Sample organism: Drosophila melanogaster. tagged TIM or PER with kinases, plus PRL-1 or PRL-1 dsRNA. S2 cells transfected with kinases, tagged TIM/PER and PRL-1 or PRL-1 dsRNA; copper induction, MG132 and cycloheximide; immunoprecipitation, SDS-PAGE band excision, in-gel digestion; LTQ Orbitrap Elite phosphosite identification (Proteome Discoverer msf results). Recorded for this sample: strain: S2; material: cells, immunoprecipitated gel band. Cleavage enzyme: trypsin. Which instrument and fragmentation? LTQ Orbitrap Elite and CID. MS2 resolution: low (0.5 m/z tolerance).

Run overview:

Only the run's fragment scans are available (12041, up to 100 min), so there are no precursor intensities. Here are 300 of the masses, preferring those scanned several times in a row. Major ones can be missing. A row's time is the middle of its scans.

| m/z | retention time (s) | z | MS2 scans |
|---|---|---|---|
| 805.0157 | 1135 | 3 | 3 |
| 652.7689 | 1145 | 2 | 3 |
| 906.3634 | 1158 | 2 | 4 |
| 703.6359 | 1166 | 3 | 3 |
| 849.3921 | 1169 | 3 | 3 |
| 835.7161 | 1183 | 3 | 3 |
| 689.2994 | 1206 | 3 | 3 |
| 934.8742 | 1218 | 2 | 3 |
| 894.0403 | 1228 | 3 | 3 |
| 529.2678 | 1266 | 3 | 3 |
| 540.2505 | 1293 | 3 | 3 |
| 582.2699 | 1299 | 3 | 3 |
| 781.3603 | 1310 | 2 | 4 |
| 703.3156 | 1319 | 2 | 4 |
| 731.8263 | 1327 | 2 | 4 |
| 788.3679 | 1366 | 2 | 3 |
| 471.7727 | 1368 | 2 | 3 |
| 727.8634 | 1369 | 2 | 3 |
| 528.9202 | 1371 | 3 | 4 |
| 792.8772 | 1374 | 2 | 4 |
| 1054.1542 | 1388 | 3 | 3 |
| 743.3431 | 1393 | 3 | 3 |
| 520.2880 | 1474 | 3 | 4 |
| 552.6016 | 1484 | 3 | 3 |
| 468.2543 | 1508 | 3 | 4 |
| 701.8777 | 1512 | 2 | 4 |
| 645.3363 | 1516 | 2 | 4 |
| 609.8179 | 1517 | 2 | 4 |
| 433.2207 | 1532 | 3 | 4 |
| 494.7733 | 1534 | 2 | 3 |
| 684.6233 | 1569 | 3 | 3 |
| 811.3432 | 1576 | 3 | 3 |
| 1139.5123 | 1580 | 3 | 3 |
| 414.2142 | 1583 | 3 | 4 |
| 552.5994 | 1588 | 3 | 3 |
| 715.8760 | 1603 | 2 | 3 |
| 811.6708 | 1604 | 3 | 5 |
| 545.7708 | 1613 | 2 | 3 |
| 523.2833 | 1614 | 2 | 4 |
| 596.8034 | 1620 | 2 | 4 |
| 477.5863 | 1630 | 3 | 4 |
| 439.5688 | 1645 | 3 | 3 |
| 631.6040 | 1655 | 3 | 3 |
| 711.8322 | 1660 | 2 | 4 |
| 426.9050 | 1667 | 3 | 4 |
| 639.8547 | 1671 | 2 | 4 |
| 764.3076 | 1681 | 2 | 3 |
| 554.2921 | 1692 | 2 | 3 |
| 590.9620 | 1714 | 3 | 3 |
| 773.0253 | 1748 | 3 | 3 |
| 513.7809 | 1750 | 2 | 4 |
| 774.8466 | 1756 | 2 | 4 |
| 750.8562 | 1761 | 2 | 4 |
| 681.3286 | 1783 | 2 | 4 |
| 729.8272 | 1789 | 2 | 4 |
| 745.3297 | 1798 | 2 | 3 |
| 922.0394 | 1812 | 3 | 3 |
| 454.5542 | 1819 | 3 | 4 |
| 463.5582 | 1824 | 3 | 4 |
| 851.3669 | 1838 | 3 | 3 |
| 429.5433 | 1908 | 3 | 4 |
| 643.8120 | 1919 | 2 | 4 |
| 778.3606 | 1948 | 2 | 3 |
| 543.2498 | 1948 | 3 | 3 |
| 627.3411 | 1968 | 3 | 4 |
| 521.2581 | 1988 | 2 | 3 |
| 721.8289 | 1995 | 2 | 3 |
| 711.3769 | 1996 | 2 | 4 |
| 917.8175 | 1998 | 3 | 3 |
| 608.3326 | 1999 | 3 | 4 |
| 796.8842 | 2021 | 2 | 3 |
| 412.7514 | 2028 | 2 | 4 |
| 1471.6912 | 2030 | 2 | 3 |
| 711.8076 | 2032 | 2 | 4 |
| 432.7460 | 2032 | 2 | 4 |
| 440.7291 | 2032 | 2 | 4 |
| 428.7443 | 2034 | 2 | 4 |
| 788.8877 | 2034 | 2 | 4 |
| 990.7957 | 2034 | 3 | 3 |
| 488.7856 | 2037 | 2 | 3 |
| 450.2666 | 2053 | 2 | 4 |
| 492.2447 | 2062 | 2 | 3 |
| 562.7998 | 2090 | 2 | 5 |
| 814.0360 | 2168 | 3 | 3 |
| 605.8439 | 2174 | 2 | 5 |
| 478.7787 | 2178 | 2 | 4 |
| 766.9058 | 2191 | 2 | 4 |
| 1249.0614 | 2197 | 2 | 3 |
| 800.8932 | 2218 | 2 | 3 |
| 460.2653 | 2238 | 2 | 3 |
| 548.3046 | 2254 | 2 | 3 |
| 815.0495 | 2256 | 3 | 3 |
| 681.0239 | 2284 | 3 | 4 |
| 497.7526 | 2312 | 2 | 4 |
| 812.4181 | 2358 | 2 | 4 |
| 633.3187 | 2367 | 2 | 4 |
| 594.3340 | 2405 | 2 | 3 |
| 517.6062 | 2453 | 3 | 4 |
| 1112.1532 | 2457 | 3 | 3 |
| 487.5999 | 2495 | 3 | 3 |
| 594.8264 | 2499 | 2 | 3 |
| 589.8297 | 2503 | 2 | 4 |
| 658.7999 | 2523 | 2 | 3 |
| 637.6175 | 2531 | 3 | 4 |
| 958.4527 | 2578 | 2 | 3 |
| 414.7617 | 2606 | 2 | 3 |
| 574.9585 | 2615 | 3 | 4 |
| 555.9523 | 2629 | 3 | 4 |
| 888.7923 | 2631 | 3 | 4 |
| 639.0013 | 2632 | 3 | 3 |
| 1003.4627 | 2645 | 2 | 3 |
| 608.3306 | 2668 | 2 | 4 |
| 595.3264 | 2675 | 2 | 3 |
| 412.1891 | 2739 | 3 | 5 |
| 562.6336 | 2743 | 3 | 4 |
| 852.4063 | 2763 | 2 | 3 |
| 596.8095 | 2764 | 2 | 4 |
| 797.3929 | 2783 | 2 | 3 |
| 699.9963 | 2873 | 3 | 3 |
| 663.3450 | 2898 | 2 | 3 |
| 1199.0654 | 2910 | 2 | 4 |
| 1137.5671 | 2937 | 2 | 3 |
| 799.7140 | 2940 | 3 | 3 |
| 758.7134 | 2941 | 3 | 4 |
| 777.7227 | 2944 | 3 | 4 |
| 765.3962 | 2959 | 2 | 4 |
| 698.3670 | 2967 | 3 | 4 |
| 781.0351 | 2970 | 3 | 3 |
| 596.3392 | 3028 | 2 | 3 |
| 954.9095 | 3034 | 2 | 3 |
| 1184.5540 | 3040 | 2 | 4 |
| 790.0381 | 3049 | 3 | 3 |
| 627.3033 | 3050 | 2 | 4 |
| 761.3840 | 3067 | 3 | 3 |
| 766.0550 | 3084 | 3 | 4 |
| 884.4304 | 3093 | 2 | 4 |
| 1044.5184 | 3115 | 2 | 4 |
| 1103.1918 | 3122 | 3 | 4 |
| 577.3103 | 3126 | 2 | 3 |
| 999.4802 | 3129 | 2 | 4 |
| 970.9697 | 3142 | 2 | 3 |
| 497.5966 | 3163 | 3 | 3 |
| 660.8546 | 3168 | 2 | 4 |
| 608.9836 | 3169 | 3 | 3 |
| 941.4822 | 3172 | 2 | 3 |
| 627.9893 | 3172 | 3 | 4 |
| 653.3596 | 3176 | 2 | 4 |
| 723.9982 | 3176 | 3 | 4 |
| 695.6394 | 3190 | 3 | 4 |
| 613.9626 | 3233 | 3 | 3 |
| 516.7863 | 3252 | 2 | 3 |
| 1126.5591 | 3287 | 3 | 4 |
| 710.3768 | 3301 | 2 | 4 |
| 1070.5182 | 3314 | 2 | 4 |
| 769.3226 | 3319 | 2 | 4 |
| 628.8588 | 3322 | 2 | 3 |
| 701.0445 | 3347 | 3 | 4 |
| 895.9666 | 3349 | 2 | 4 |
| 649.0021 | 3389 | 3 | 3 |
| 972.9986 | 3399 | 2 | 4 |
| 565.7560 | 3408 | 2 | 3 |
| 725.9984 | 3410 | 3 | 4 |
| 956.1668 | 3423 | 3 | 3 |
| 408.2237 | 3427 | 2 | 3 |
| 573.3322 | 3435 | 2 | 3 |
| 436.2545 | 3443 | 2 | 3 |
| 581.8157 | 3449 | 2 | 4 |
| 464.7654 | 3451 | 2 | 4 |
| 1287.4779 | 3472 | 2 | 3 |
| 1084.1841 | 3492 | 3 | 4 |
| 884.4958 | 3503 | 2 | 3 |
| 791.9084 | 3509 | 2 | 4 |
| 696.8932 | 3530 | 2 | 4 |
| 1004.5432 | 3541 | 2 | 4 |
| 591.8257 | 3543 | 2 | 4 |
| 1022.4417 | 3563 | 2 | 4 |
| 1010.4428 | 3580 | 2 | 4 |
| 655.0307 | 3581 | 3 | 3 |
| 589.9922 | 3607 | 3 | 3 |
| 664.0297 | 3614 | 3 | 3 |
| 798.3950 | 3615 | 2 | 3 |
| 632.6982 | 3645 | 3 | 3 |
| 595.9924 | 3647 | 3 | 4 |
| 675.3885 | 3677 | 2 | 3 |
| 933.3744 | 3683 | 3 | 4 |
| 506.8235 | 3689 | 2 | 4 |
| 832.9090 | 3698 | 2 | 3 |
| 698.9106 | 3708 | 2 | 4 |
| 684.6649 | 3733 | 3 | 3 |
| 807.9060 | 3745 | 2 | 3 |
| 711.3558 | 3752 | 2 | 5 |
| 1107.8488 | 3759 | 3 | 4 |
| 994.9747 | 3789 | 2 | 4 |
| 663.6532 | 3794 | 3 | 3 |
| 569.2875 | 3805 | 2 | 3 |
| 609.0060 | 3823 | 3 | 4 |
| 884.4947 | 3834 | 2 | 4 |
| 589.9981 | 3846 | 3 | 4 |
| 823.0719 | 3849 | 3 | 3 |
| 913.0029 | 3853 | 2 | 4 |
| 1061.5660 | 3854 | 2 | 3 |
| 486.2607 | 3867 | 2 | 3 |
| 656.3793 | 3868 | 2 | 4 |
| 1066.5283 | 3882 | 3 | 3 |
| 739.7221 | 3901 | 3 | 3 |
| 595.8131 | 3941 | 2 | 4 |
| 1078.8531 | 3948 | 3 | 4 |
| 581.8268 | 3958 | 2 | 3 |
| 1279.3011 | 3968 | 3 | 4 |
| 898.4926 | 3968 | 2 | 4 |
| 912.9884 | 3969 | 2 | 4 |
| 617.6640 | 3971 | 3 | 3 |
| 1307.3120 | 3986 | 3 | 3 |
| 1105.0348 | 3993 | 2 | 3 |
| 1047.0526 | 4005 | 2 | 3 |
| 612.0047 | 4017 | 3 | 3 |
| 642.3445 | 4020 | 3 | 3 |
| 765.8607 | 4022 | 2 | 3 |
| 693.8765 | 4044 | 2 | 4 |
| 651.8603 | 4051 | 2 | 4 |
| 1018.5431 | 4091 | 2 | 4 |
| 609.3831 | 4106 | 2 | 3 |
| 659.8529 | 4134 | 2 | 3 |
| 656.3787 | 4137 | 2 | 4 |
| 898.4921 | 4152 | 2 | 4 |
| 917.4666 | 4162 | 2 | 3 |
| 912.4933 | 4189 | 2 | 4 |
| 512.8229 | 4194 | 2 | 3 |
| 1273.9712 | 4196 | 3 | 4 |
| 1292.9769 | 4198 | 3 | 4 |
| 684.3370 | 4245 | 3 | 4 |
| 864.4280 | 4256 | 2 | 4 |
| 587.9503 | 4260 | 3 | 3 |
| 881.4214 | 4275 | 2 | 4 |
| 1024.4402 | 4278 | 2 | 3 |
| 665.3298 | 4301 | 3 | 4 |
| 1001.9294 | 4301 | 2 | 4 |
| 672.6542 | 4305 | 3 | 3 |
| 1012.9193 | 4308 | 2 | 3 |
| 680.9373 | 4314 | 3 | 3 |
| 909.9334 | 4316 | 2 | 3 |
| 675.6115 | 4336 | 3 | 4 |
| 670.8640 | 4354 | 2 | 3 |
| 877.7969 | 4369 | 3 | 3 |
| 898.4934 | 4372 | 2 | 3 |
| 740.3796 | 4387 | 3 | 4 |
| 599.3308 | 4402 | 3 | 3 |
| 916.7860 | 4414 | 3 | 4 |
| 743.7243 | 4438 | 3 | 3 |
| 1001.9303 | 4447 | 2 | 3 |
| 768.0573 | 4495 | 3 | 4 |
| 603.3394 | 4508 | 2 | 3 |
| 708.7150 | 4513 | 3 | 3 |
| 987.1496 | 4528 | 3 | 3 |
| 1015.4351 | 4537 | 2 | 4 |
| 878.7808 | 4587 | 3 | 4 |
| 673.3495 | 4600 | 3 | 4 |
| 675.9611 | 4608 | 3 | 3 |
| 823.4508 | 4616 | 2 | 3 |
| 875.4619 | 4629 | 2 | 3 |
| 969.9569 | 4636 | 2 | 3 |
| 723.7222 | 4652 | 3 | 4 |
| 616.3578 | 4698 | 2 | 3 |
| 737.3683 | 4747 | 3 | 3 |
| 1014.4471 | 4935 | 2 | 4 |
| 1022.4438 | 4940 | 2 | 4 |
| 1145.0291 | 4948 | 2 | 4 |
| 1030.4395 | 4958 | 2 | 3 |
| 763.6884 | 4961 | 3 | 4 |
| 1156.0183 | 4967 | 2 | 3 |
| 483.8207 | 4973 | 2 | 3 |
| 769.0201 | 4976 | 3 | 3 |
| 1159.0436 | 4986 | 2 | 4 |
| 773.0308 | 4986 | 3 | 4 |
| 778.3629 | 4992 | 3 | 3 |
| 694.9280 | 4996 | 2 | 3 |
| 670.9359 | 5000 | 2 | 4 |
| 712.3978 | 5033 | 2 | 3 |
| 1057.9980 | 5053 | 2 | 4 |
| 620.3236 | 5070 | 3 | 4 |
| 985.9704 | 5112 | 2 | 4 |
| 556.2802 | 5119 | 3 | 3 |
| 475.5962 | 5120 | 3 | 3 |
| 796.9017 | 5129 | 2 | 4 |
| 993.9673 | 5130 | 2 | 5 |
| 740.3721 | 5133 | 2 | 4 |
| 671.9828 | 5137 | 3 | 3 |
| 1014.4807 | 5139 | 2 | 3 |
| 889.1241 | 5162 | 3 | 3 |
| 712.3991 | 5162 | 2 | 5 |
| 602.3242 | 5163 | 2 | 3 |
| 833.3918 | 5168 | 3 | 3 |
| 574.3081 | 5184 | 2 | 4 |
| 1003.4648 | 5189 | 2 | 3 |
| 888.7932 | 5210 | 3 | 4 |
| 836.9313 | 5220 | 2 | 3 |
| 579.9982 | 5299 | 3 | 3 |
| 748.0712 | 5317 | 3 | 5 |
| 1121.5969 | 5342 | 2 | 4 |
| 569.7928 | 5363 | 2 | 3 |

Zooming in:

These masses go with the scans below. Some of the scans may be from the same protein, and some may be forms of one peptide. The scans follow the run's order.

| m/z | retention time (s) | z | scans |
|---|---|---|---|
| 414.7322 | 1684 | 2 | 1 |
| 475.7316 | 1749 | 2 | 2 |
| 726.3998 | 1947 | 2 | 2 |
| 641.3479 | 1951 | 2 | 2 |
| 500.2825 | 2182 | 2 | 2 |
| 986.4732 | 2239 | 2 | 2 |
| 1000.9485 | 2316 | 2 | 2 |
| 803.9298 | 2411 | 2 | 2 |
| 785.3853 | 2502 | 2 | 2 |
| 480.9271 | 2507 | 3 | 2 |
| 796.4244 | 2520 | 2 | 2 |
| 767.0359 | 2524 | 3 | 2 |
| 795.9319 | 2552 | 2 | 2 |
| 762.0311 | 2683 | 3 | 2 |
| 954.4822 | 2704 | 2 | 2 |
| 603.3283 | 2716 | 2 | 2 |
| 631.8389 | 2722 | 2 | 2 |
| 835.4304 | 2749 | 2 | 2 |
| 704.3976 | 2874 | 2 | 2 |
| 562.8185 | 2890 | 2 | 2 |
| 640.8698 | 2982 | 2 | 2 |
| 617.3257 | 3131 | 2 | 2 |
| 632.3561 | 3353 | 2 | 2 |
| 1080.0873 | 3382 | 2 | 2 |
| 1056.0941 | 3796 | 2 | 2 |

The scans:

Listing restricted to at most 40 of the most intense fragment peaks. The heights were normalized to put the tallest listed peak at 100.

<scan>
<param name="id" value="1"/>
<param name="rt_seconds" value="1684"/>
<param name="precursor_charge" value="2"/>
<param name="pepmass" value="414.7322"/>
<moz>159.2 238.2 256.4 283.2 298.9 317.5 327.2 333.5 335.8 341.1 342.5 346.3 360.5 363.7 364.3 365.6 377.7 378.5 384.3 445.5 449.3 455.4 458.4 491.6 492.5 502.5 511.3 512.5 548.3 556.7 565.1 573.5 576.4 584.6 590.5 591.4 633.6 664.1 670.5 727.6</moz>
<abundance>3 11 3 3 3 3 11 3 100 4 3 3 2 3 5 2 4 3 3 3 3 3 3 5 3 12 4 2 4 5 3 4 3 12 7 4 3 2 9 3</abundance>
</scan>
Assigned peaks: y4 at 346.3, y5 +V at 445.5, y6 +G at 502.5, y7 +A at 573.5, y8 +P at 670.5, y8^2 at 335.8, y9 +G at 727.6, y9^2 at 364.3, b2 +TG at 159.2, b3 +P at 256.4, b4 +A at 327.2, b5 +G at 384.3, b3-18 at 238.2, a6 at 455.4
Suggested sequence: TGPAGVAGAK
How sure: 0.99

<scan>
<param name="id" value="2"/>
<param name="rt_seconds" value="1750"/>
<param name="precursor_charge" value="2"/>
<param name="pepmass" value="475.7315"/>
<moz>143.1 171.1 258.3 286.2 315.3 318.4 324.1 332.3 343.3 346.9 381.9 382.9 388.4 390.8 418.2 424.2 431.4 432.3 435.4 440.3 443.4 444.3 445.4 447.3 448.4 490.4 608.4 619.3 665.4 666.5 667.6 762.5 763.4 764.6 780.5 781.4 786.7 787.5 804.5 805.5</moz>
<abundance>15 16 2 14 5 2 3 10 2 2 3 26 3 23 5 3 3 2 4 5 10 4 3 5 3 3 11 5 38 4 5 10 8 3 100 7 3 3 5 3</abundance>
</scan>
Assigned peaks: y3 +GQK at 332.3, y5 +FE at 608.4, y6 +G at 665.4, y7 +N[Deamidated] at 780.5, y7^2 at 390.8, y8^2 +L at 447.3, b2 +GL at 171.1, b3 +N[Deamidated] at 286.2, b4 +G at 343.3, b5 +F at 490.4, b6 +E at 619.3, b8 +GQ at 804.5, y4-18 at 443.4, y7-18 at 762.5, b8-17 at 787.5, a2 at 143.1, y6+i at 666.5, y7+i at 781.4
Suggested sequence: GLN[Deamidated]GFEGQK
How sure: 0.99

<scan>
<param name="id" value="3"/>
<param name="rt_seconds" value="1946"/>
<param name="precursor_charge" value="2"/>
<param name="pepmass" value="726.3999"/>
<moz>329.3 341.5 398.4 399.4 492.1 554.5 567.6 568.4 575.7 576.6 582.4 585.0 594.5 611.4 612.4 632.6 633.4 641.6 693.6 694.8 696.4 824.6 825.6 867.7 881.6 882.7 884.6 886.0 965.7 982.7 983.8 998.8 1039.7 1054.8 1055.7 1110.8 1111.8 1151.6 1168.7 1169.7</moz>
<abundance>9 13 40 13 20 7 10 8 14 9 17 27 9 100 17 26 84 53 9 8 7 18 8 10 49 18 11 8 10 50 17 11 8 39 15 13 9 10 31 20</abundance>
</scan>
Assigned peaks: y4 at 398.4, y5 +R at 554.5, y6 +G at 611.4, y8 +NV at 824.6, y9 +G at 881.6, y10 +T at 982.7, y10^2 at 492.1, y12 +GE at 1168.7, y12^2 at 585.0, y13^2 +I at 641.6, b4 at 341.5, b11 at 1054.8, b12 +P at 1151.6, y6-17 at 594.5, y7-17 at 693.6, y10-17 at 965.7, y13-18^2 at 632.6, y4+i at 399.4, y6+i at 612.4, y8+i at 825.6, y9+i at 882.7, y10+i at 983.8, b11+i at 1055.7, y12+i at 1169.7
Suggested sequence: GLIGETGNVGRPGPK
How sure: 0.99

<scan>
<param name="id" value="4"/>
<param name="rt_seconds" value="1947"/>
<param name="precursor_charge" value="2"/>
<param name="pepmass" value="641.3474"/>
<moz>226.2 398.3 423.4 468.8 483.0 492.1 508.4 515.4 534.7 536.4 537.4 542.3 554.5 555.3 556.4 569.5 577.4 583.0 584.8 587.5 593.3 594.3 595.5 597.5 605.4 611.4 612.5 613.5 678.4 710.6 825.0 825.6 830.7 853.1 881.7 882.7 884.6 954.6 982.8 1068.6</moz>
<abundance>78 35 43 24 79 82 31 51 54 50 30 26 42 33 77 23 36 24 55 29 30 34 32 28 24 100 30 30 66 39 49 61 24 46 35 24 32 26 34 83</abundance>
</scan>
Compared with scan 3, the neutral mass is about 170.11 Da lighter. The peaks in common include that scan's y4, y5, y6, y9, y10 and y10^2. Shifted by that mass, divided by the ion's charge: scan 3's b11 to 884.6 (b9 here), y13^2 to 556.4 (y11^2 here).
Assigned peaks: y4 at 398.3, y5 +R at 554.5, y6 +G at 611.4, y7 +V at 710.6, y9 +GN at 881.7, y10 +T at 982.8, y10^2 at 492.1, y11^2 +E at 556.4, b9 at 884.6, y2-18 at 226.2, y5-18 at 536.4, y6+i at 612.5, y9+i at 882.7
Suggested sequence: IGETGNVGRPGPK
How sure: 0.99

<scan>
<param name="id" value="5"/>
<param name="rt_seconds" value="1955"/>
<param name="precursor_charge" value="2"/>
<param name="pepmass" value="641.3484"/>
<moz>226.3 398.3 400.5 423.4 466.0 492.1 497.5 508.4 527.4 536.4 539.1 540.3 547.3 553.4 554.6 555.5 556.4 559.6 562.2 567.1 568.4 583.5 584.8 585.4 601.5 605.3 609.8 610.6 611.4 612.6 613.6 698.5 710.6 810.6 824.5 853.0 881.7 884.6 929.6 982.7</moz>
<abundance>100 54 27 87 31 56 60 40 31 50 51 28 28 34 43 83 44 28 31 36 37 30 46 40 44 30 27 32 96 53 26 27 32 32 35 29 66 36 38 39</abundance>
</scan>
Same precursor as scan 4 and at about the same time. Shared peaks include scan 4's b9, y4, y6, y7, y9, y10 and y10^2.
Assigned peaks: y4 at 398.3, y6 +GR at 611.4, y7 +V at 710.6, y8 +N at 824.5, y9 +G at 881.7, y10 +T at 982.7, y10^2 at 492.1, b9 at 884.6, y2-18 at 226.3, b12-18^2 at 559.6
Suggested sequence: IGETGNVGRPGPK
How sure: 0.99

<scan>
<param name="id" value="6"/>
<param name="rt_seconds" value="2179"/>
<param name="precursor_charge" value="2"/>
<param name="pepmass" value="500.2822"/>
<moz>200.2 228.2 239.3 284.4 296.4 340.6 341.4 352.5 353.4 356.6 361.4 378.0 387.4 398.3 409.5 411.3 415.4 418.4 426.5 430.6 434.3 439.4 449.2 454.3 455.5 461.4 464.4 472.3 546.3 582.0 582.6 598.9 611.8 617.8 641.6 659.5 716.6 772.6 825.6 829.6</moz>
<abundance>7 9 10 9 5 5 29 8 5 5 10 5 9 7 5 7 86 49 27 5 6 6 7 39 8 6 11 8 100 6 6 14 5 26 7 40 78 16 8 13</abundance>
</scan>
Assigned peaks: y2 +E[Carbamidomethyl]R at 361.4, y3 +G at 418.4, y4 +Q at 546.3, y5 +I at 659.5, y6 +G at 716.6, y7 +I at 829.6, y7^2 at 415.4, y8^2 +L at 472.3, b3 +GLI at 284.4, b4 +G at 341.4, b5 +I at 454.3, b6 +Q at 582.6, b8 +GE[Carbamidomethyl] at 825.6, y5-18 at 641.6, a5 at 426.5, b5+i at 455.5
Suggested sequence: GLIGIQGE[Carbamidomethyl]R
How sure: 0.90

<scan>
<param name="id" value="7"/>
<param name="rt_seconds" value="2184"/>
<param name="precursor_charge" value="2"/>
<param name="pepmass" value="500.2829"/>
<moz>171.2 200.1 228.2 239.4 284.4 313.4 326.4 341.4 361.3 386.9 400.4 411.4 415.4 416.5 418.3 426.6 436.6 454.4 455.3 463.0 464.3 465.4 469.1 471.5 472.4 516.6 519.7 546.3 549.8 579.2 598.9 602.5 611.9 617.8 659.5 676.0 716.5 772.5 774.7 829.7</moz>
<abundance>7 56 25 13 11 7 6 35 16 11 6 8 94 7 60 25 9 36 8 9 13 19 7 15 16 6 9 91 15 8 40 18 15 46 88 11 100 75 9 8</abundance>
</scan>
Same precursor as scan 6 and at about the same time. Shared peaks include that scan's b5, y2, y3, y4, y5, y6, y7 and y7^2.
Assigned peaks: y2 +E[Carbamidomethyl]R at 361.3, y3 +G at 418.3, y4 +Q at 546.3, y5 +I at 659.5, y6 +G at 716.5, y7 +I at 829.7, y7^2 at 415.4, b2 +GL at 171.2, b3 +I at 284.4, b4 +G at 341.4, b5 +I at 454.4, y3-18 at 400.4, y8-18^2 at 463.0, a4 at 313.4, b5+i at 455.3
Suggested sequence: GLIGIQGE[Carbamidomethyl]R
How sure: 0.70
Other candidates: something unlisted, 0.30

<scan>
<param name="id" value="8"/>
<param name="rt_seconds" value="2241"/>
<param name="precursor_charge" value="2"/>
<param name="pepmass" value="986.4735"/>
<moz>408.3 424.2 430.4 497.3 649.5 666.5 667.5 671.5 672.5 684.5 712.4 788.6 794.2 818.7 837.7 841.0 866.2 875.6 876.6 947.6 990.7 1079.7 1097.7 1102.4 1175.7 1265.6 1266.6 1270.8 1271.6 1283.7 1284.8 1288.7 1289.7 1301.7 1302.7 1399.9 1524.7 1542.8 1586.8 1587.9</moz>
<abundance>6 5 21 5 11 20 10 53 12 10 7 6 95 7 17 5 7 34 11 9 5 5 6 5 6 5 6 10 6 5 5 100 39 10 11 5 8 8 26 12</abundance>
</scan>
Assigned peaks: y4 at 430.4, y7 +P[Oxidation]GA at 671.5, y8 +F at 818.7, y9 +G at 875.6, y10 +D at 990.7, y12 +GQ at 1175.7, y13 +P[Oxidation] at 1288.7, y16 +P[Oxidation]GQ at 1586.8, y16^2 at 794.2, y17^2 +S at 837.7, y18^2 +G at 866.2, b8 at 684.5, b12 at 1097.7, b14 +GF at 1301.7, b17 +P[Oxidation]GA at 1542.8, y13-18 at 1270.8, b8-18 at 666.5, b12-18 at 1079.7, b14-18 at 1283.7, b17-18 at 1524.7, y7+i at 672.5, y9+i at 876.6, y13+i at 1289.7, y16+i at 1587.9
Suggested sequence: GLAGSP[Oxidation]GQP[Oxidation]GQDGFP[Oxidation]GAP[Oxidation]GLK
How sure: 0.35
Other candidates: GIAGSP[Oxidation]GQP[Oxidation]GQDGFP[Oxidation]GAP[Oxidation]GLK, 0.35; something unlisted, 0.30
The I/L forms fit the peaks equally well.

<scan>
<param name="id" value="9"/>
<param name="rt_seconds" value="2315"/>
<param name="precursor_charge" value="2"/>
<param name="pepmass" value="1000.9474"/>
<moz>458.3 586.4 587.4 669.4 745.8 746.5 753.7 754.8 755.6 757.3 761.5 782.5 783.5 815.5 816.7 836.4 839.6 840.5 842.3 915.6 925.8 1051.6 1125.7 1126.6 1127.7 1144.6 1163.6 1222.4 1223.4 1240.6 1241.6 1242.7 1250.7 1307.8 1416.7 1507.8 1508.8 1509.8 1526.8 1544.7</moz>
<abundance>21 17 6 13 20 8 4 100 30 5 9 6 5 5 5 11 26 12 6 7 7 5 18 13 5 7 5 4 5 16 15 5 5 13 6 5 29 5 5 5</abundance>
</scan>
Assigned peaks: y4 at 458.3, y6 +GA at 586.4, y8 +PV at 782.5, y9 +G at 839.6, y12 +GND at 1125.7, y13 +N[Deamidated] at 1240.6, y16 +PGL at 1507.8, y16^2 at 754.8, b8 at 761.5, y11-17 at 1051.6, b10-18 at 915.6, b12-18 at 1144.6, b17-17 at 1526.8, y6+i at 587.4, y9+i at 840.5, y12+i at 1126.6, y13+i at 1241.6
Suggested sequence: GDTGYPGLN[Deamidated]GNDGPVGAPGER
How sure: 0.55
Other candidates: GDTGYPGLNGN[Deamidated]DGPVGAPGER, 0.15; something unlisted, 0.30
The site of the modification is ambiguous.

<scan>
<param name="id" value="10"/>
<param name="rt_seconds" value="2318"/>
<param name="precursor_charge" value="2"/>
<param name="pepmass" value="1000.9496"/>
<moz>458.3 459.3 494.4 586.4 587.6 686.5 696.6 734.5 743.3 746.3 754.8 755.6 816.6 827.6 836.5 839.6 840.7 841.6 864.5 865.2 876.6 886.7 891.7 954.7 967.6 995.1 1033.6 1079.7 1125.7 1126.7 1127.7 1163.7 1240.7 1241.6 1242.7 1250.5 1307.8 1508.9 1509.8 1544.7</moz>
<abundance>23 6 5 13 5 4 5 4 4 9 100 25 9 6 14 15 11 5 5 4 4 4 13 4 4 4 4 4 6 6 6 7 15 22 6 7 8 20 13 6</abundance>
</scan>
Assigned peaks: y4 at 458.3, y6 +GA at 586.4, y9 +GPV at 839.6, y12 +GND at 1125.7, y13 +N[Deamidated] at 1240.7, y16^2 +PGL at 754.8, y18^2 +GY at 864.5, b5 at 494.4, b9 at 876.6, b8-18 at 743.3, y4+i at 459.3, y6+i at 587.6
Suggested sequence: GDTGYPGLN[Deamidated]GNDGPVGAPGER
How sure: 0.70
Other candidates: GDTGYPGLNGN[Deamidated]DGPVGAPGER, 0.10; something unlisted, 0.20
The site of the modification is ambiguous.

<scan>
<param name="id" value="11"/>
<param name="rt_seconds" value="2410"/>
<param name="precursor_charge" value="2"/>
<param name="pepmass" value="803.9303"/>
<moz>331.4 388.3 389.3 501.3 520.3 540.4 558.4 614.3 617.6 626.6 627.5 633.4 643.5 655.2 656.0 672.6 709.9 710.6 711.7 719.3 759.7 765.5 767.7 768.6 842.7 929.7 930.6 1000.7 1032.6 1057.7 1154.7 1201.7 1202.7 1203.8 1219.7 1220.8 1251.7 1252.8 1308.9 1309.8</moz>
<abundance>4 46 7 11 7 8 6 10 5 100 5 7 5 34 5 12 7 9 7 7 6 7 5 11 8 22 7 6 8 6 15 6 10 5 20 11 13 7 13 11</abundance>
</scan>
Assigned peaks: y4 at 388.3, y5 +I at 501.3, y6 +G at 558.4, y7 +N at 672.6, y9 +GL at 842.7, y10 +S at 929.7, y11 +A at 1000.7, y12 +G at 1057.7, y13 +P at 1154.7, y14 +P at 1251.7, y14^2 at 626.6, y15 +G at 1308.9, y15^2 at 655.2, y16^2 +Q at 719.3, b9 at 765.5, b14 at 1219.7, y6-18 at 540.4, y8-18 at 767.7, y8-17 at 768.6, b12-17 at 1032.6, b14-18 at 1201.7, b14-17 at 1202.7, y4+i at 389.3, y10+i at 930.6, b14-17+i at 1203.8, b14+i at 1220.8, y14+i at 1252.8, y15+i at 1309.8
Suggested sequence: GLQGPPGASGLNGIP[Oxidation]GAK
How sure: 0.70
Other candidates: something unlisted, 0.30

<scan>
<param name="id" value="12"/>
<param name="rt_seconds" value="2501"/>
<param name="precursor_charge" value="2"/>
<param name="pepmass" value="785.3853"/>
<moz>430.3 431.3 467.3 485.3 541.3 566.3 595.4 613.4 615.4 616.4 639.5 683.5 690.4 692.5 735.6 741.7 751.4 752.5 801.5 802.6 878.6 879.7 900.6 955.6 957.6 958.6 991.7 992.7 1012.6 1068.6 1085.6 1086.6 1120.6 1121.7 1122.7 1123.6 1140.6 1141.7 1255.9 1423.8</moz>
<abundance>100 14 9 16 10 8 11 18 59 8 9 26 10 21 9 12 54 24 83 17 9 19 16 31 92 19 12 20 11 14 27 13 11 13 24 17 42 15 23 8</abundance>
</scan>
Assigned peaks: y4 at 430.3, y6 +GQ at 615.4, y7 +W at 801.5, y8 +V at 900.6, y9 +G at 957.6, y10 +Q at 1085.6, y13^2 +QGL at 692.5, b5 at 485.3, b6 +Q at 613.4, b9 +GVW at 955.6, b10 +G at 1012.6, b11 +Q at 1140.6, b14 +PGE at 1423.8, y10-17 at 1068.6, b5-18 at 467.3, b6-18 at 595.4, b8-18 at 751.4, b11-18 at 1122.7, y4+i at 431.3, y6+i at 616.4, y7+i at 802.6, y9+i at 958.6, y10+i at 1086.6, b11+i at 1141.7
Suggested sequence: GEQGLQGVWGQPGEK
How sure: 0.99

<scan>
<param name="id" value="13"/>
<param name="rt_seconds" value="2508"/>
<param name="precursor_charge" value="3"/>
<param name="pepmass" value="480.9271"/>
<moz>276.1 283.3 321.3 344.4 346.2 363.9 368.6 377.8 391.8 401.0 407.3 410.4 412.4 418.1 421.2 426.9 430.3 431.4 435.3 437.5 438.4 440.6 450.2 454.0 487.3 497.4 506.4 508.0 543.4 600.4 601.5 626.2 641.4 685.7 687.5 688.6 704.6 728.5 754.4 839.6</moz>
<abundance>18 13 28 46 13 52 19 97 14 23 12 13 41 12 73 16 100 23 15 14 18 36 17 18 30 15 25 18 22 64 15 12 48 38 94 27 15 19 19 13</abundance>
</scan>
Assigned peaks: y4 at 430.3, y5 +L at 543.4, y6 +G at 600.4, y7 +S at 687.5, y7^2 at 344.4, y8^2 +L at 401.0, b5 at 487.3, b7 +PG at 641.4, b7^2 at 321.3, b8 +L at 754.4, b8^2 at 377.8, b9^2 +S at 421.2, b11^2 +GL at 506.4, y9-18 at 839.6, b3-18 at 283.3, b11-18^2 at 497.4, b9-18^2 or y4-18 at 412.4, y4+i at 431.4, y6+i at 601.5, y7+i at 688.6
Suggested sequence: GDKGEPGLSGLP[Oxidation]GLK
How sure: 0.35
Other candidates: something unlisted, 0.65

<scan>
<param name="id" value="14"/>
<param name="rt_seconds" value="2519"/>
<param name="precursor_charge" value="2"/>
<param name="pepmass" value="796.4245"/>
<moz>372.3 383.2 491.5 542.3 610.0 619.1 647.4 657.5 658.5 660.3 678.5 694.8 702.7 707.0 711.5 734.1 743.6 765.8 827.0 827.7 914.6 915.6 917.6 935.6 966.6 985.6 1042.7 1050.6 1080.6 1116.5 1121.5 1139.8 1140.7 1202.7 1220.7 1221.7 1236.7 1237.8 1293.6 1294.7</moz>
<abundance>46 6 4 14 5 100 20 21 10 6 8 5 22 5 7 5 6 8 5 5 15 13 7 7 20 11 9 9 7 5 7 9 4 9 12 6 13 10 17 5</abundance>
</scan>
Assigned peaks: y4 at 372.3, y6 +GI at 542.3, y7 +N[Deamidated] at 657.5, y9 +GL at 827.7, y10 +S at 914.6, y11 +A at 985.6, y12 +G at 1042.7, y13 +P at 1139.8, y14 +P at 1236.7, y14^2 at 619.1, y15 +G at 1293.6, y15^2 at 647.4, y16^2 +Q at 711.5, b8 at 678.5, b11 +SGL at 935.6, b12 +N[Deamidated] at 1050.6, b14 +GI at 1220.7, y14-18^2 at 610.0, y16-18^2 at 702.7, b8-18 at 660.3, b11-18 at 917.6, b14-18 at 1202.7, y7+i at 658.5, y13+i at 1140.7, b14+i at 1221.7, y14+i at 1237.8, y15+i at 1294.7
Suggested sequence: GLQGPPGASGLN[Deamidated]GIPGAK
How sure: 0.99

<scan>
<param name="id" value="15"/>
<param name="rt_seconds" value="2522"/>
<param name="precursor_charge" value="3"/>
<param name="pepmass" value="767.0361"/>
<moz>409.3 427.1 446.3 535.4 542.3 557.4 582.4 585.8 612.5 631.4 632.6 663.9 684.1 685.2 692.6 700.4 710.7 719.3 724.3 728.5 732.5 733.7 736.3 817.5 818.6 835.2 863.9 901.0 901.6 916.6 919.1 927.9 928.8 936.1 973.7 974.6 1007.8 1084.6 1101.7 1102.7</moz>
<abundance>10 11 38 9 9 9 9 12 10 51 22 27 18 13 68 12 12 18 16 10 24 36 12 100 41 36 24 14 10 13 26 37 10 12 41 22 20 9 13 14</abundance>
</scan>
Assigned peaks: y4 at 446.3, y6 +GQ at 631.4, y7 +W at 817.5, y7^2 at 409.3, y8 +V at 916.6, y9 +G at 973.7, y10 +Q at 1101.7, y13^2 +QGL at 700.4, y19^2 at 1007.8, b13^2 at 663.9, b14^2 +G at 692.6, b16^2 +VW at 835.2, b17^2 +G at 863.9, b18^2 +Q at 927.9, y5-17 at 557.4, y7+i at 818.6, y9+i at 974.6
Suggested sequence: DGINGEKGEQGLQGVWGQP[Oxidation]GEK
How sure: 0.40
Other candidates: something unlisted, 0.60

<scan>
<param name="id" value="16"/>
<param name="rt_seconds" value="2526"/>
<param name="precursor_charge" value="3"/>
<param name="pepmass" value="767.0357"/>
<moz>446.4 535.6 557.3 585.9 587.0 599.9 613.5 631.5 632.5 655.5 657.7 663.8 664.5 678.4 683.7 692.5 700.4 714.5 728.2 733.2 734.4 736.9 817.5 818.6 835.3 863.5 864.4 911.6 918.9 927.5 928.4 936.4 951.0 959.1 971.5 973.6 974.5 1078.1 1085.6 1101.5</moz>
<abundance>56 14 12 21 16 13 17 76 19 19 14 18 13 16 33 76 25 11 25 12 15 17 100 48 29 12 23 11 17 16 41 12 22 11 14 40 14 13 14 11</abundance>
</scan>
Assigned peaks: y4 at 446.4, y6 +GQ at 631.5, y7 +W at 817.5, y9 +GV at 973.6, y10 +Q at 1101.5, y13^2 +QGL at 700.4, b7 at 714.5, b11 at 1085.6, b12^2 +L at 599.9, b14^2 +QG at 692.5, b16^2 +VW at 835.3, b17^2 +G at 863.5, b18^2 +Q at 927.5, b14-18^2 at 683.7, y6+i at 632.5, y7+i at 818.6, y9+i at 974.5
Suggested sequence: DGINGEKGEQGLQGVWGQP[Oxidation]GEK
How sure: 0.70
Other candidates: something unlisted, 0.30

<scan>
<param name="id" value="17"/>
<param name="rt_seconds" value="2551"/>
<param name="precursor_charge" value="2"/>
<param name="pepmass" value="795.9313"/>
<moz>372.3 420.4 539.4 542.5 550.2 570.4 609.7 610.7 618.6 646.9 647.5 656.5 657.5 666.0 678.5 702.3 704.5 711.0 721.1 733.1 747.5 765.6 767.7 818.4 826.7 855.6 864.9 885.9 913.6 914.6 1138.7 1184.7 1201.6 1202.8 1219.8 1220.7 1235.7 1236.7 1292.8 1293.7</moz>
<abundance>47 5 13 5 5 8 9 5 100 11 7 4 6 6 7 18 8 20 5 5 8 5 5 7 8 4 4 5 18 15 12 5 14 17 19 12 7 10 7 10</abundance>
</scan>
Relative to scan 14, the neutral mass is about 0.99 Da lighter. The peaks in common include scan 14's b8, y4, y6 and y14^2.
Assigned peaks: y4 at 372.3, y6 +GI at 542.5, y7 +N at 656.5, y9 +GL at 826.7, y10 +S at 913.6, y13 +PGA at 1138.7, y14 +P at 1235.7, y14^2 at 618.6, y15 +G at 1292.8, y15^2 at 646.9, y16^2 +Q at 711.0, y17^2 +L at 767.7, b8 at 678.5, b9 +S at 765.6, b14 at 1219.8, b9-18 at 747.5, b14-18 at 1201.6, b14-17 at 1202.8, b14+i at 1220.7
Suggested sequence: GLQGPPGASGLNGIPGAK
How sure: 0.99

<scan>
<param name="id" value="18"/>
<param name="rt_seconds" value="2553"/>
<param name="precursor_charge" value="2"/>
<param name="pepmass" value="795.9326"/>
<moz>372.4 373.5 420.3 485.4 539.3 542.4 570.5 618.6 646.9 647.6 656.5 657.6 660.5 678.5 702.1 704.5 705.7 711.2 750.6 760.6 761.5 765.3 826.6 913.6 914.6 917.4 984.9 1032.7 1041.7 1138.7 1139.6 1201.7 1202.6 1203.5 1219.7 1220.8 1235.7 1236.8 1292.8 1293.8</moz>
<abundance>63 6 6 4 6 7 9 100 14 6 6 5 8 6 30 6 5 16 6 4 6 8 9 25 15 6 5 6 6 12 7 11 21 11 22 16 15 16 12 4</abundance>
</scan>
The same precursor as scan 17 and at about the same time. The peaks in common include that scan's y9, y10, y13, y14, y14^2, y15, y15^2 and y16^2.
Assigned peaks: y4 at 372.4, y5 +I at 485.4, y6 +G at 542.4, y7 +N at 656.5, y9 +GL at 826.6, y10 +S at 913.6, y12 +GA at 1041.7, y13 +P at 1138.7, y14 +P at 1235.7, y14^2 at 618.6, y15 +G at 1292.8, y15^2 at 646.9, y16^2 +Q at 711.2, b8 at 678.5, b14 at 1219.7, y16-18^2 at 702.1, b8-18 at 660.5, b14-18 at 1201.7, b14-17 at 1202.6, y4+i at 373.5, y10+i at 914.6, y13+i at 1139.6, b14-17+i at 1203.5, b14+i at 1220.8, y15+i at 1293.8
Suggested sequence: GLQGPPGASGLNGIPGAK
How sure: 0.99

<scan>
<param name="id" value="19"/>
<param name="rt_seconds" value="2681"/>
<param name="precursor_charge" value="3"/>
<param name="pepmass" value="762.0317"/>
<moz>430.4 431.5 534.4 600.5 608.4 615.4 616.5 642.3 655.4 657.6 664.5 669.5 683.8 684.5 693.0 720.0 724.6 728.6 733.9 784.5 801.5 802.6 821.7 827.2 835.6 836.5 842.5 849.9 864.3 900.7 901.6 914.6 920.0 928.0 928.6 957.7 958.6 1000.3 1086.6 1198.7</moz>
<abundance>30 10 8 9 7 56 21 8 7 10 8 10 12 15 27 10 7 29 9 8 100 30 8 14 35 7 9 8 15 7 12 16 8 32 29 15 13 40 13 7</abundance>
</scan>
Assigned peaks: y4 at 430.4, y6 +GQ at 615.4, y7 +W at 801.5, y8 +V at 900.7, y9 +G at 957.7, y11 +LQ at 1198.7, y16^2 at 849.9, y19^2 +N[Deamidated]GE at 1000.3, b9 at 901.6, b11 +QG at 1086.6, b13^2 +LQ at 664.5, b16^2 +GVW at 835.6, b17^2 +G at 864.3, b18^2 +Q at 928.0, y7-17 at 784.5, b13-18^2 at 655.4, y4+i at 431.5, y6+i at 616.5, y7+i at 802.6
Suggested sequence: DGIN[Deamidated]GEKGEQGLQGVWGQPGEK
How sure: 0.40
Other candidates: DGINGEKGEQGLQ[Deamidated]GVWGQPGEK, 0.35; DGINGEKGEQ[Deamidated]GLQGVWGQPGEK, 0.10
The site of the modification is ambiguous.

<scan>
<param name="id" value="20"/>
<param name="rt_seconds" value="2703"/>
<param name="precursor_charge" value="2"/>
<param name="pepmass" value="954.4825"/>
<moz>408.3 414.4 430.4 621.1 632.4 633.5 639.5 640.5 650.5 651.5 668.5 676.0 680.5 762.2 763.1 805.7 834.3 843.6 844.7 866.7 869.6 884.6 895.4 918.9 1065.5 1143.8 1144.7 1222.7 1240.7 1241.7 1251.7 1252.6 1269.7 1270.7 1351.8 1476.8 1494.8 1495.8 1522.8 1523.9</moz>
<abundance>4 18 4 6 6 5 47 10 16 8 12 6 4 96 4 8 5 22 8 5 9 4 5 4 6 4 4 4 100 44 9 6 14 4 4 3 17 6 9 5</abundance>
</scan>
Assigned peaks: y4 at 414.4, y7 +PGA at 639.5, y9 +GF at 843.6, y12 +GQD at 1143.8, y13 +P at 1240.7, y13^2 at 621.1, y16 +PGQ at 1522.8, y16^2 at 762.2, y17^2 +S at 805.7, y18^2 +G at 834.3, y19^2 +A at 869.6, b8 at 668.5, b12 at 1065.5, b14 +GF at 1269.7, b17 +PGA at 1494.8, y13-18 at 1222.7, y14-17 at 1351.8, y14-18^2 at 676.0, b8-18 at 650.5, b14-18 at 1251.7, b17-18 at 1476.8, y7+i at 640.5, b8-18+i at 651.5, y9+i at 844.7, y12+i at 1144.7, y13+i at 1241.7, b14+i at 1270.7, b17+i at 1495.8, y16+i at 1523.9
Suggested sequence: GLAGSPGQPGQDGFPGAPGLK
How sure: 0.45
Other candidates: GIAGSPGQPGQDGFPGAPGLK, 0.45
The I/L forms fit the peaks equally well.

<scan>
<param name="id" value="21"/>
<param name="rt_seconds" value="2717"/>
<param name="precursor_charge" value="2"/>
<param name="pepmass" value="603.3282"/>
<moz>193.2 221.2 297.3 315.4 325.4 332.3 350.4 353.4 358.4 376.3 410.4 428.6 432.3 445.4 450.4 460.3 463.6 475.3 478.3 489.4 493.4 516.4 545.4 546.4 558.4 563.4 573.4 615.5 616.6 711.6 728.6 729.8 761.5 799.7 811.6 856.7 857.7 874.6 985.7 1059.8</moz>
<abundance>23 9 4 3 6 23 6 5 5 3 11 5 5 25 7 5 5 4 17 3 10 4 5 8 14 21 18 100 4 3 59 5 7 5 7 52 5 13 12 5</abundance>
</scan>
Assigned peaks: y3 +GQK at 332.3, y4 +I at 445.4, y5 +L at 558.4, y6 +G at 615.5, y7 +I at 728.6, y8 +A at 799.7, y9 +G at 856.7, y10 +E at 985.7, y10^2 at 493.4, b2 +GY at 221.2, b5 +EGA at 478.3, b8 +IGL at 761.5, b9 +I at 874.6, b11 +GQ at 1059.8, y3-17 at 315.4, y7-17 at 711.6, b5-18 at 460.3, b6-18 at 573.4, a2 at 193.2, a5 at 450.4, a6 at 563.4, y6+i at 616.6, y7+i at 729.8, y9+i at 857.7
Suggested sequence: GYEGAIGLIGQK
How sure: 0.99

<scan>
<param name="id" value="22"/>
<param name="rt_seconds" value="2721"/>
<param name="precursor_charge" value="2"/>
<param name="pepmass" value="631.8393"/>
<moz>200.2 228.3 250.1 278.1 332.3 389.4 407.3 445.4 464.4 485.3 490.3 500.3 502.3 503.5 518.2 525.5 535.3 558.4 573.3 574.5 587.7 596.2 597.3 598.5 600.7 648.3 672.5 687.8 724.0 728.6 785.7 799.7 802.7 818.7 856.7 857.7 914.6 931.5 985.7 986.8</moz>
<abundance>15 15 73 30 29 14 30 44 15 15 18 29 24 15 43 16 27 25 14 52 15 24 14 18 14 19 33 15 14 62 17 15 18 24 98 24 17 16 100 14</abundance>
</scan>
Compared with scan 21, this peptide measures about 57.02 Da heavier. Recurring here: scan 21's y3, y4, y5, y7, y8, y9 and y10. Moved by the same mass: that scan's b2 to 278.1, b5 to 535.3, b9 to 931.5.
Assigned peaks: y3 +GQK at 332.3, y4 +I at 445.4, y5 +L at 558.4, y7 +IG at 728.6, y8 +A at 799.7, y9 +G at 856.7, y10 +E at 985.7, b2 +[Carbamidomethyl]-GY at 278.1, b3 +E at 407.3, b4 +G at 464.4, b5 +A at 535.3, b6 +I at 648.3, b9 +GLI at 931.5, y6-17 at 598.5, a2 at 250.1, y9+i at 857.7, y10+i at 986.8
Suggested sequence: [Carbamidomethyl]-GYEGAIGLIGQK
How sure: 0.70
Other candidates: something unlisted, 0.30

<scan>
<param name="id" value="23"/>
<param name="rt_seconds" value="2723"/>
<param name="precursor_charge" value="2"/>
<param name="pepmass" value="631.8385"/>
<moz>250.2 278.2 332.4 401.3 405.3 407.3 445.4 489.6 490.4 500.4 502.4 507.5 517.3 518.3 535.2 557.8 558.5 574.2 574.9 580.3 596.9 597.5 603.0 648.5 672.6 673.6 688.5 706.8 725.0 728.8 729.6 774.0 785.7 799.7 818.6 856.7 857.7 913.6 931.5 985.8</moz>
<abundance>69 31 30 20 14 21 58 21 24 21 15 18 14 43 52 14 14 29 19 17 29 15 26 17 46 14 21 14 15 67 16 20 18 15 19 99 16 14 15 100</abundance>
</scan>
Compared with scan 21, the neutral mass is about 57.02 Da heavier. Shared peaks include that scan's y3, y4, y5, y7, y8, y9 and y10. Shifted by that mass: scan 21's b2 to 278.2, b5 to 535.2, b8 to 818.6.
Assigned peaks: y3 +GQK at 332.4, y4 +I at 445.4, y5 +L at 558.5, y7 +IG at 728.8, y8 +A at 799.7, y9 +G at 856.7, y10 +E at 985.8, y11^2 +Y at 574.9, b2 +[Carbamidomethyl]-GY at 278.2, b3 +E at 407.3, b5 +GA at 535.2, b6 +I at 648.5, b8 +GL at 818.6, b5-18 at 517.3, b9-18 at 913.6, a2 at 250.2, y7+i at 729.6, y9+i at 857.7
Suggested sequence: [Carbamidomethyl]-GYEGAIGLIGQK
How sure: 0.50
Other candidates: something unlisted, 0.50

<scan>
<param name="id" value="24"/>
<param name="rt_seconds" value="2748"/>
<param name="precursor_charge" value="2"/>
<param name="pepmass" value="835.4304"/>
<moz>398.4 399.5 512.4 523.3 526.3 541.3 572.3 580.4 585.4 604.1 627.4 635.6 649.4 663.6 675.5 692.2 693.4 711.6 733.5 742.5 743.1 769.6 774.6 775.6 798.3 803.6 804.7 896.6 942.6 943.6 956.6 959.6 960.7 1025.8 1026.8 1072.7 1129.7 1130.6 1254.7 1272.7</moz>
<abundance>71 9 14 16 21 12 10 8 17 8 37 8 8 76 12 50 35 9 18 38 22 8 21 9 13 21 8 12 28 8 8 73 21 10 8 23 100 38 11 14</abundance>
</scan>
Assigned peaks: y4 at 398.4, y6 +GA at 526.3, y7 +T at 627.4, y8 +F at 774.6, y10 +QG at 959.6, y11 +L at 1072.7, y12 +G at 1129.7, y14^2 +PV at 663.6, y15^2 +G at 692.2, y16^2 +T at 742.5, b6 at 541.3, b8 +GL at 711.6, b10 +QG at 896.6, b14 at 1272.7, y10-17 at 942.6, b6-18 at 523.3, b7-18 at 580.4, b14-18 at 1254.7, y4+i at 399.5, y8+i at 775.6, y10-17+i at 943.6, y10+i at 960.7, y12+i at 1130.6
Suggested sequence: GETGPVGLQGFTGAPGPK
How sure: 0.99

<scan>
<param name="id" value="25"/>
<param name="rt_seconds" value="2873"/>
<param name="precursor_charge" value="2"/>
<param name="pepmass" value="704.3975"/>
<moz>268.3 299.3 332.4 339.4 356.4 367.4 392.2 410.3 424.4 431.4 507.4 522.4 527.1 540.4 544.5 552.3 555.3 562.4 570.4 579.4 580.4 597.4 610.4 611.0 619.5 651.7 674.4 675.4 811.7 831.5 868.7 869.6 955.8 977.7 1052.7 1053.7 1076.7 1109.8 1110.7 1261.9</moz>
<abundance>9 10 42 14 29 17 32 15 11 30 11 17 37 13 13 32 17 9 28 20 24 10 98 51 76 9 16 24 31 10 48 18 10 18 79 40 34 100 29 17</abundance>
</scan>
Assigned peaks: y3 +GQK at 332.4, y4 +V at 431.4, y5 +L at 544.5, y8 +LPG at 811.7, y9 +G at 868.7, y10 +S at 955.8, y11 +P at 1052.7, y11^2 at 527.1, y12 +G at 1109.8, y13^2 +Q at 619.5, b3 +GLQ at 299.3, b4 +G at 356.4, b6 +PS at 540.4, b7 +G at 597.4, b11 at 977.7, b12 +V at 1076.7, b14 +GQ at 1261.9, b4-17 at 339.4, b6-18 at 522.4, b7-18 at 579.4, b7-17 at 580.4, y9+i at 869.6, y11+i at 1053.7, y12+i at 1110.7
Suggested sequence: GLQGPSGLPGLVGQK
How sure: 0.98

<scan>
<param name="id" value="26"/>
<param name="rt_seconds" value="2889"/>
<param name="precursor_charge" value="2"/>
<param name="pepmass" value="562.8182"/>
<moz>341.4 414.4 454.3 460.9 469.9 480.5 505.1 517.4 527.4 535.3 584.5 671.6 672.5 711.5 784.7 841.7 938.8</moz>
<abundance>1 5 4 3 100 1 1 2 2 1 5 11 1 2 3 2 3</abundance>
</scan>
Assigned peaks: y4 at 414.4, y6 +GL at 584.5, y7 +S at 671.6, y8 +L at 784.7, y9 +G at 841.7, y10 +P at 938.8, y10^2 at 469.9, b5 at 454.3, b8 +SGL at 711.5, y10-18^2 at 460.9, y7+i at 672.5
Suggested sequence: GEPGLSGLPGLK
How sure: 0.99

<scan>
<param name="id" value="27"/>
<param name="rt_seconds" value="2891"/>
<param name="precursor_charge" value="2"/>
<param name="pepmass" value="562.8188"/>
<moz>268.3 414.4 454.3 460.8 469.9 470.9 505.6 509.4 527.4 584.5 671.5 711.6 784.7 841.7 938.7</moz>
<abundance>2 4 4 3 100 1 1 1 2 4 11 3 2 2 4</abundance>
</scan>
The same precursor as scan 26 and at about the same time. Recurring here: scan 26's b5, b8, y4, y6, y7, y8, y10 and y10^2.
Assigned peaks: y4 at 414.4, y5 +L at 527.4, y6 +G at 584.5, y7 +S at 671.5, y8 +L at 784.7, y10 +PG at 938.7, y10^2 at 469.9, b5 at 454.3, b8 +SGL at 711.6, y5-18 at 509.4, y10-18^2 at 460.8
Suggested sequence: GEPGLSGLPGLK
How sure: 0.99

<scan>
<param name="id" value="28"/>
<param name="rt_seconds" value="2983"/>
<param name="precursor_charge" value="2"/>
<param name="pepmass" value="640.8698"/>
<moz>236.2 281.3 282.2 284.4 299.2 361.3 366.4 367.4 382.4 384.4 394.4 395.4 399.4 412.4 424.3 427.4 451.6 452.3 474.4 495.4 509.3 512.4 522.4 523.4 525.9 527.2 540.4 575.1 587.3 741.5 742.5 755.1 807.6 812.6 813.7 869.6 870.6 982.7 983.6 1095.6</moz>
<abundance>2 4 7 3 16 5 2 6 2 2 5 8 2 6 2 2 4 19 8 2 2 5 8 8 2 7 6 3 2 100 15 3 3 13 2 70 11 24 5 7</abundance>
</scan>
Assigned peaks: y3 +GER at 361.3, y4 +I at 474.4, y5 +L at 587.3, y7 +PG at 741.5, y8 +A at 812.6, y9 +G at 869.6, y10 +I at 982.7, b3 +QGL at 299.2, b4 +I at 412.4, b6 +GA at 540.4, b9 +PGL at 807.6, b3-18 at 281.3, b3-17 at 282.2, b4-18 at 394.4, b4-17 at 395.4, b5-17 at 452.3, b6-18 at 522.4, b6-17 at 523.4, a4 at 384.4, a6 at 512.4, y7+i at 742.5, y8+i at 813.7, y9+i at 870.6, y10+i at 983.6
Suggested sequence: QGLIGAPGLIGER
How sure: 0.99

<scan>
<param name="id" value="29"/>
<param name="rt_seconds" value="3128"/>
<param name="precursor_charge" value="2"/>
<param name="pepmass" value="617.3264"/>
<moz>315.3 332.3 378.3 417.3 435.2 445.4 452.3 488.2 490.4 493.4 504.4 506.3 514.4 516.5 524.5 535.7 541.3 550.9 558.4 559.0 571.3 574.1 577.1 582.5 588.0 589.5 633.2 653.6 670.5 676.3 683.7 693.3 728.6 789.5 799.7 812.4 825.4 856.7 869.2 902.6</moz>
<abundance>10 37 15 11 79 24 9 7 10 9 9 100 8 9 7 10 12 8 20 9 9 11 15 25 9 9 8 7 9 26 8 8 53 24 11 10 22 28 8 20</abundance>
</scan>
Relative to scan 21, this peptide measures about 28.00 Da heavier. Recurring here: scan 21's y3, y4, y5, y7, y8, y9 and y10^2. Moved by the same mass: scan 21's b5 to 506.3, b8 to 789.5, b9 to 902.6.
Assigned peaks: y3 +GQK at 332.3, y4 +I at 445.4, y5 +L at 558.4, y7 +IG at 728.6, y8 +A at 799.7, y9 +G at 856.7, y10^2 +E at 493.4, b3 +[Formyl]-GYE at 378.3, b4 +G at 435.2, b5 +A at 506.3, b7 +IG at 676.3, b8 +L at 789.5, b9 +I at 902.6, b4-18 at 417.3, b5-18 at 488.2
Suggested sequence: [Formyl]-GYEGAIGLIGQK
How sure: 0.90

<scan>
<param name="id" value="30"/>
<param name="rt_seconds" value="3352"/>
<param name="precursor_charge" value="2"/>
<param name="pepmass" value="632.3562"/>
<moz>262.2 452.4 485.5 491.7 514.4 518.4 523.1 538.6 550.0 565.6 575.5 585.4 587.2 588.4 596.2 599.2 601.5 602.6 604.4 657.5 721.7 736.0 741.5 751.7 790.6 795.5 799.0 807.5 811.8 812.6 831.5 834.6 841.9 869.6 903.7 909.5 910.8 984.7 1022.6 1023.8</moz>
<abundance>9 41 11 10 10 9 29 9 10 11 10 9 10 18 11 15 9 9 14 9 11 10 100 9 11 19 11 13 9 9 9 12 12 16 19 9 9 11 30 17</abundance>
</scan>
Against scan 28, the neutral mass is about 17.03 Da lighter. The peaks in common include that scan's y5, y7 and y9. Moved by the same mass: scan 28's b9 to 790.6.
Assigned peaks: y5 at 587.2, y7 +PG at 741.5, y9 +GA at 869.6, b5 at 452.4, b9 at 790.6, b10 +I at 903.7, y8-17 at 795.5
Suggested sequence: [Gln->pyro-Glu]-QGLIGAPGLIGER
How sure: 0.99

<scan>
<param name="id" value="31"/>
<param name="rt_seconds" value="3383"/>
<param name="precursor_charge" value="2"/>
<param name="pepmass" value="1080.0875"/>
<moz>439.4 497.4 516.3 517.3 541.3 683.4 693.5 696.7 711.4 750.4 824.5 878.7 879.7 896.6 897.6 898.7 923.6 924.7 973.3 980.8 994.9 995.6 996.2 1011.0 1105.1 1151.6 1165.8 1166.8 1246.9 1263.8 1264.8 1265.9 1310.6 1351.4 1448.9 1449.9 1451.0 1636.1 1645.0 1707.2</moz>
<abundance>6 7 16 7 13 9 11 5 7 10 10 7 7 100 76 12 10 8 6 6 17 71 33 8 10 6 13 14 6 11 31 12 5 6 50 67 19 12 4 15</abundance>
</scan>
Assigned peaks: y6 at 516.3, y10 at 896.6, y13 +VGL at 1165.8, y16 +P[Oxidation]GL at 1448.9, b8 at 711.4, b9 +P[Oxidation] at 824.5, b14 at 1263.8, y10-18 at 878.7, y10-17 at 879.7, b8-18 at 693.5, b14-17 at 1246.9, a6 at 497.4, a8 at 683.4, y6+i at 517.3
Suggested sequence: GLP[Oxidation]GLAGEP[Oxidation]GLVGLP[Oxidation]GPIGPAGSK
How sure: 0.30
Other candidates: something unlisted, 0.70

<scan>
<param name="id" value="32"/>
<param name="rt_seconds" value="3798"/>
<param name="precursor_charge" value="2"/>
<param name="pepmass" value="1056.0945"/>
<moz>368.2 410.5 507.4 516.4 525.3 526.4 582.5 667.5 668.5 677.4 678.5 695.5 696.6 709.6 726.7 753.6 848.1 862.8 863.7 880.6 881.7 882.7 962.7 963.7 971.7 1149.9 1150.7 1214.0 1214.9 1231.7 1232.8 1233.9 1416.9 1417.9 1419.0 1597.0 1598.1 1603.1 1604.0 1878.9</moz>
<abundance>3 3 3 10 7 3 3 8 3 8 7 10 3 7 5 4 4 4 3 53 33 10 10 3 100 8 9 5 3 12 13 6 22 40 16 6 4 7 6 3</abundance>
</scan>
Assigned peaks: y6 at 516.4, y8 +PI at 726.7, y10 +PG at 880.6, y13 +VGL at 1149.9, y16 +PGL at 1416.9, y18 +GE at 1603.1, b8 at 695.5, b11 +PGL at 962.7, b14 +VGL at 1231.7, y10-18 at 862.8, b8-18 at 677.4, b14-18 at 1214.0, a5 at 410.5, a8 at 667.5, b8+i at 696.6, y10+i at 881.7, b11+i at 963.7, b14-18+i at 1214.9, y18+i at 1604.0
Suggested sequence: GLPGLAGEPGLVGLPGPIGPAGSK
How sure: 0.90

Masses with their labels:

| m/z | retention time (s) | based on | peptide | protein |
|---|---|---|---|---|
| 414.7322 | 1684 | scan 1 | TGPAGVAGAK | Col4a1 |
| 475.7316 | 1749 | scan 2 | GLN[Deamidated]GFEGQK | Col4a1 |
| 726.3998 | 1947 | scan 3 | GLIGETGNVGRPGPK | Col4a1 |
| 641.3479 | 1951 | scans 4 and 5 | IGETGNVGRPGPK | Col4a1 |
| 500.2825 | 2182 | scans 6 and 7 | GLIGIQGE[Carbamidomethyl]R | Col4a1 |
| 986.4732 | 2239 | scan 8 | GLAGSP[Oxidation]GQP[Oxidation]GQDGFP[Oxidation]GAP[Oxidation]GLK (only a guess) | Col4a1, if the peptide is right |
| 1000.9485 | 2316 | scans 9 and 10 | GDTGYPGLN[Deamidated]GNDGPVGAPGER (site uncertain) | Col4a1 |
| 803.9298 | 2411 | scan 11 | GLQGPPGASGLNGIP[Oxidation]GAK (uncertain) | Col4a1, if the peptide is right |
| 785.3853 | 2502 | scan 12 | GEQGLQGVWGQPGEK | Col4a1 |
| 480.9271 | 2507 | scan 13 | GDKGEPGLSGLP[Oxidation]GLK (only a guess) | Col4a1, if the peptide is right |
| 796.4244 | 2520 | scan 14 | GLQGPPGASGLN[Deamidated]GIPGAK | Col4a1 |
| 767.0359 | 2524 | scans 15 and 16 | DGINGEKGEQGLQGVWGQP[Oxidation]GEK (uncertain) | Col4a1, if the peptide is right |
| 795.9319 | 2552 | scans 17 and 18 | GLQGPPGASGLNGIPGAK | Col4a1 |
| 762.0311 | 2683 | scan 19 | DGIN[Deamidated]GEKGEQGLQGVWGQPGEK (site uncertain) | Col4a1 |
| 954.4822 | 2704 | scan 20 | GLAGSPGQPGQDGFPGAPGLK (I or L uncertain) | Col4a1 |
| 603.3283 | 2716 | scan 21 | GYEGAIGLIGQK | Col4a1 |
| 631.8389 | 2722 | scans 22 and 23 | [Carbamidomethyl]-GYEGAIGLIGQK (uncertain) | Col4a1, if the peptide is right |
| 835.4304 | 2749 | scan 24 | GETGPVGLQGFTGAPGPK | Col4a1 |
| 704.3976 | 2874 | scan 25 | GLQGPSGLPGLVGQK | Col4a1 |
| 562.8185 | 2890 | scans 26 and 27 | GEPGLSGLPGLK | Col4a1 |
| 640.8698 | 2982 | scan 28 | QGLIGAPGLIGER | Col4a1 |
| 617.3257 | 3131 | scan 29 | [Formyl]-GYEGAIGLIGQK | Col4a1 |
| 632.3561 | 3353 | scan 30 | [Gln->pyro-Glu]-QGLIGAPGLIGER | Col4a1 |
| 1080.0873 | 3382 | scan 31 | GLP[Oxidation]GLAGEP[Oxidation]GLVGLP[Oxidation]GPIGPAGSK (only a guess) | Col4a1, if the peptide is right |
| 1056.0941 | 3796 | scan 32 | GLPGLAGEPGLVGLPGPIGPAGSK | Col4a1 |

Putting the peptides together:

- Scans 1, 2, 3, 4, 5, 6, 10, 12, 14, 17, 18, 19, 20, 21, 24, 25, 26, 27, 28, 29, 30 and 32: 16 peptides of Collagen alpha-1(IV) chain (Col4a1, P08120). These scans cover residues 1119-1140, 1177-1206, 1249-1258, 1262-1279, 1311-1347, 1351-1371, 1384-1392, 1399-1434, 1489-1497, 1504-1518 and 1528-1539 of its 1779 residues. Scans 7, 8, 9, 11, 13, 15, 16, 22, 23 and 31 may belong here too.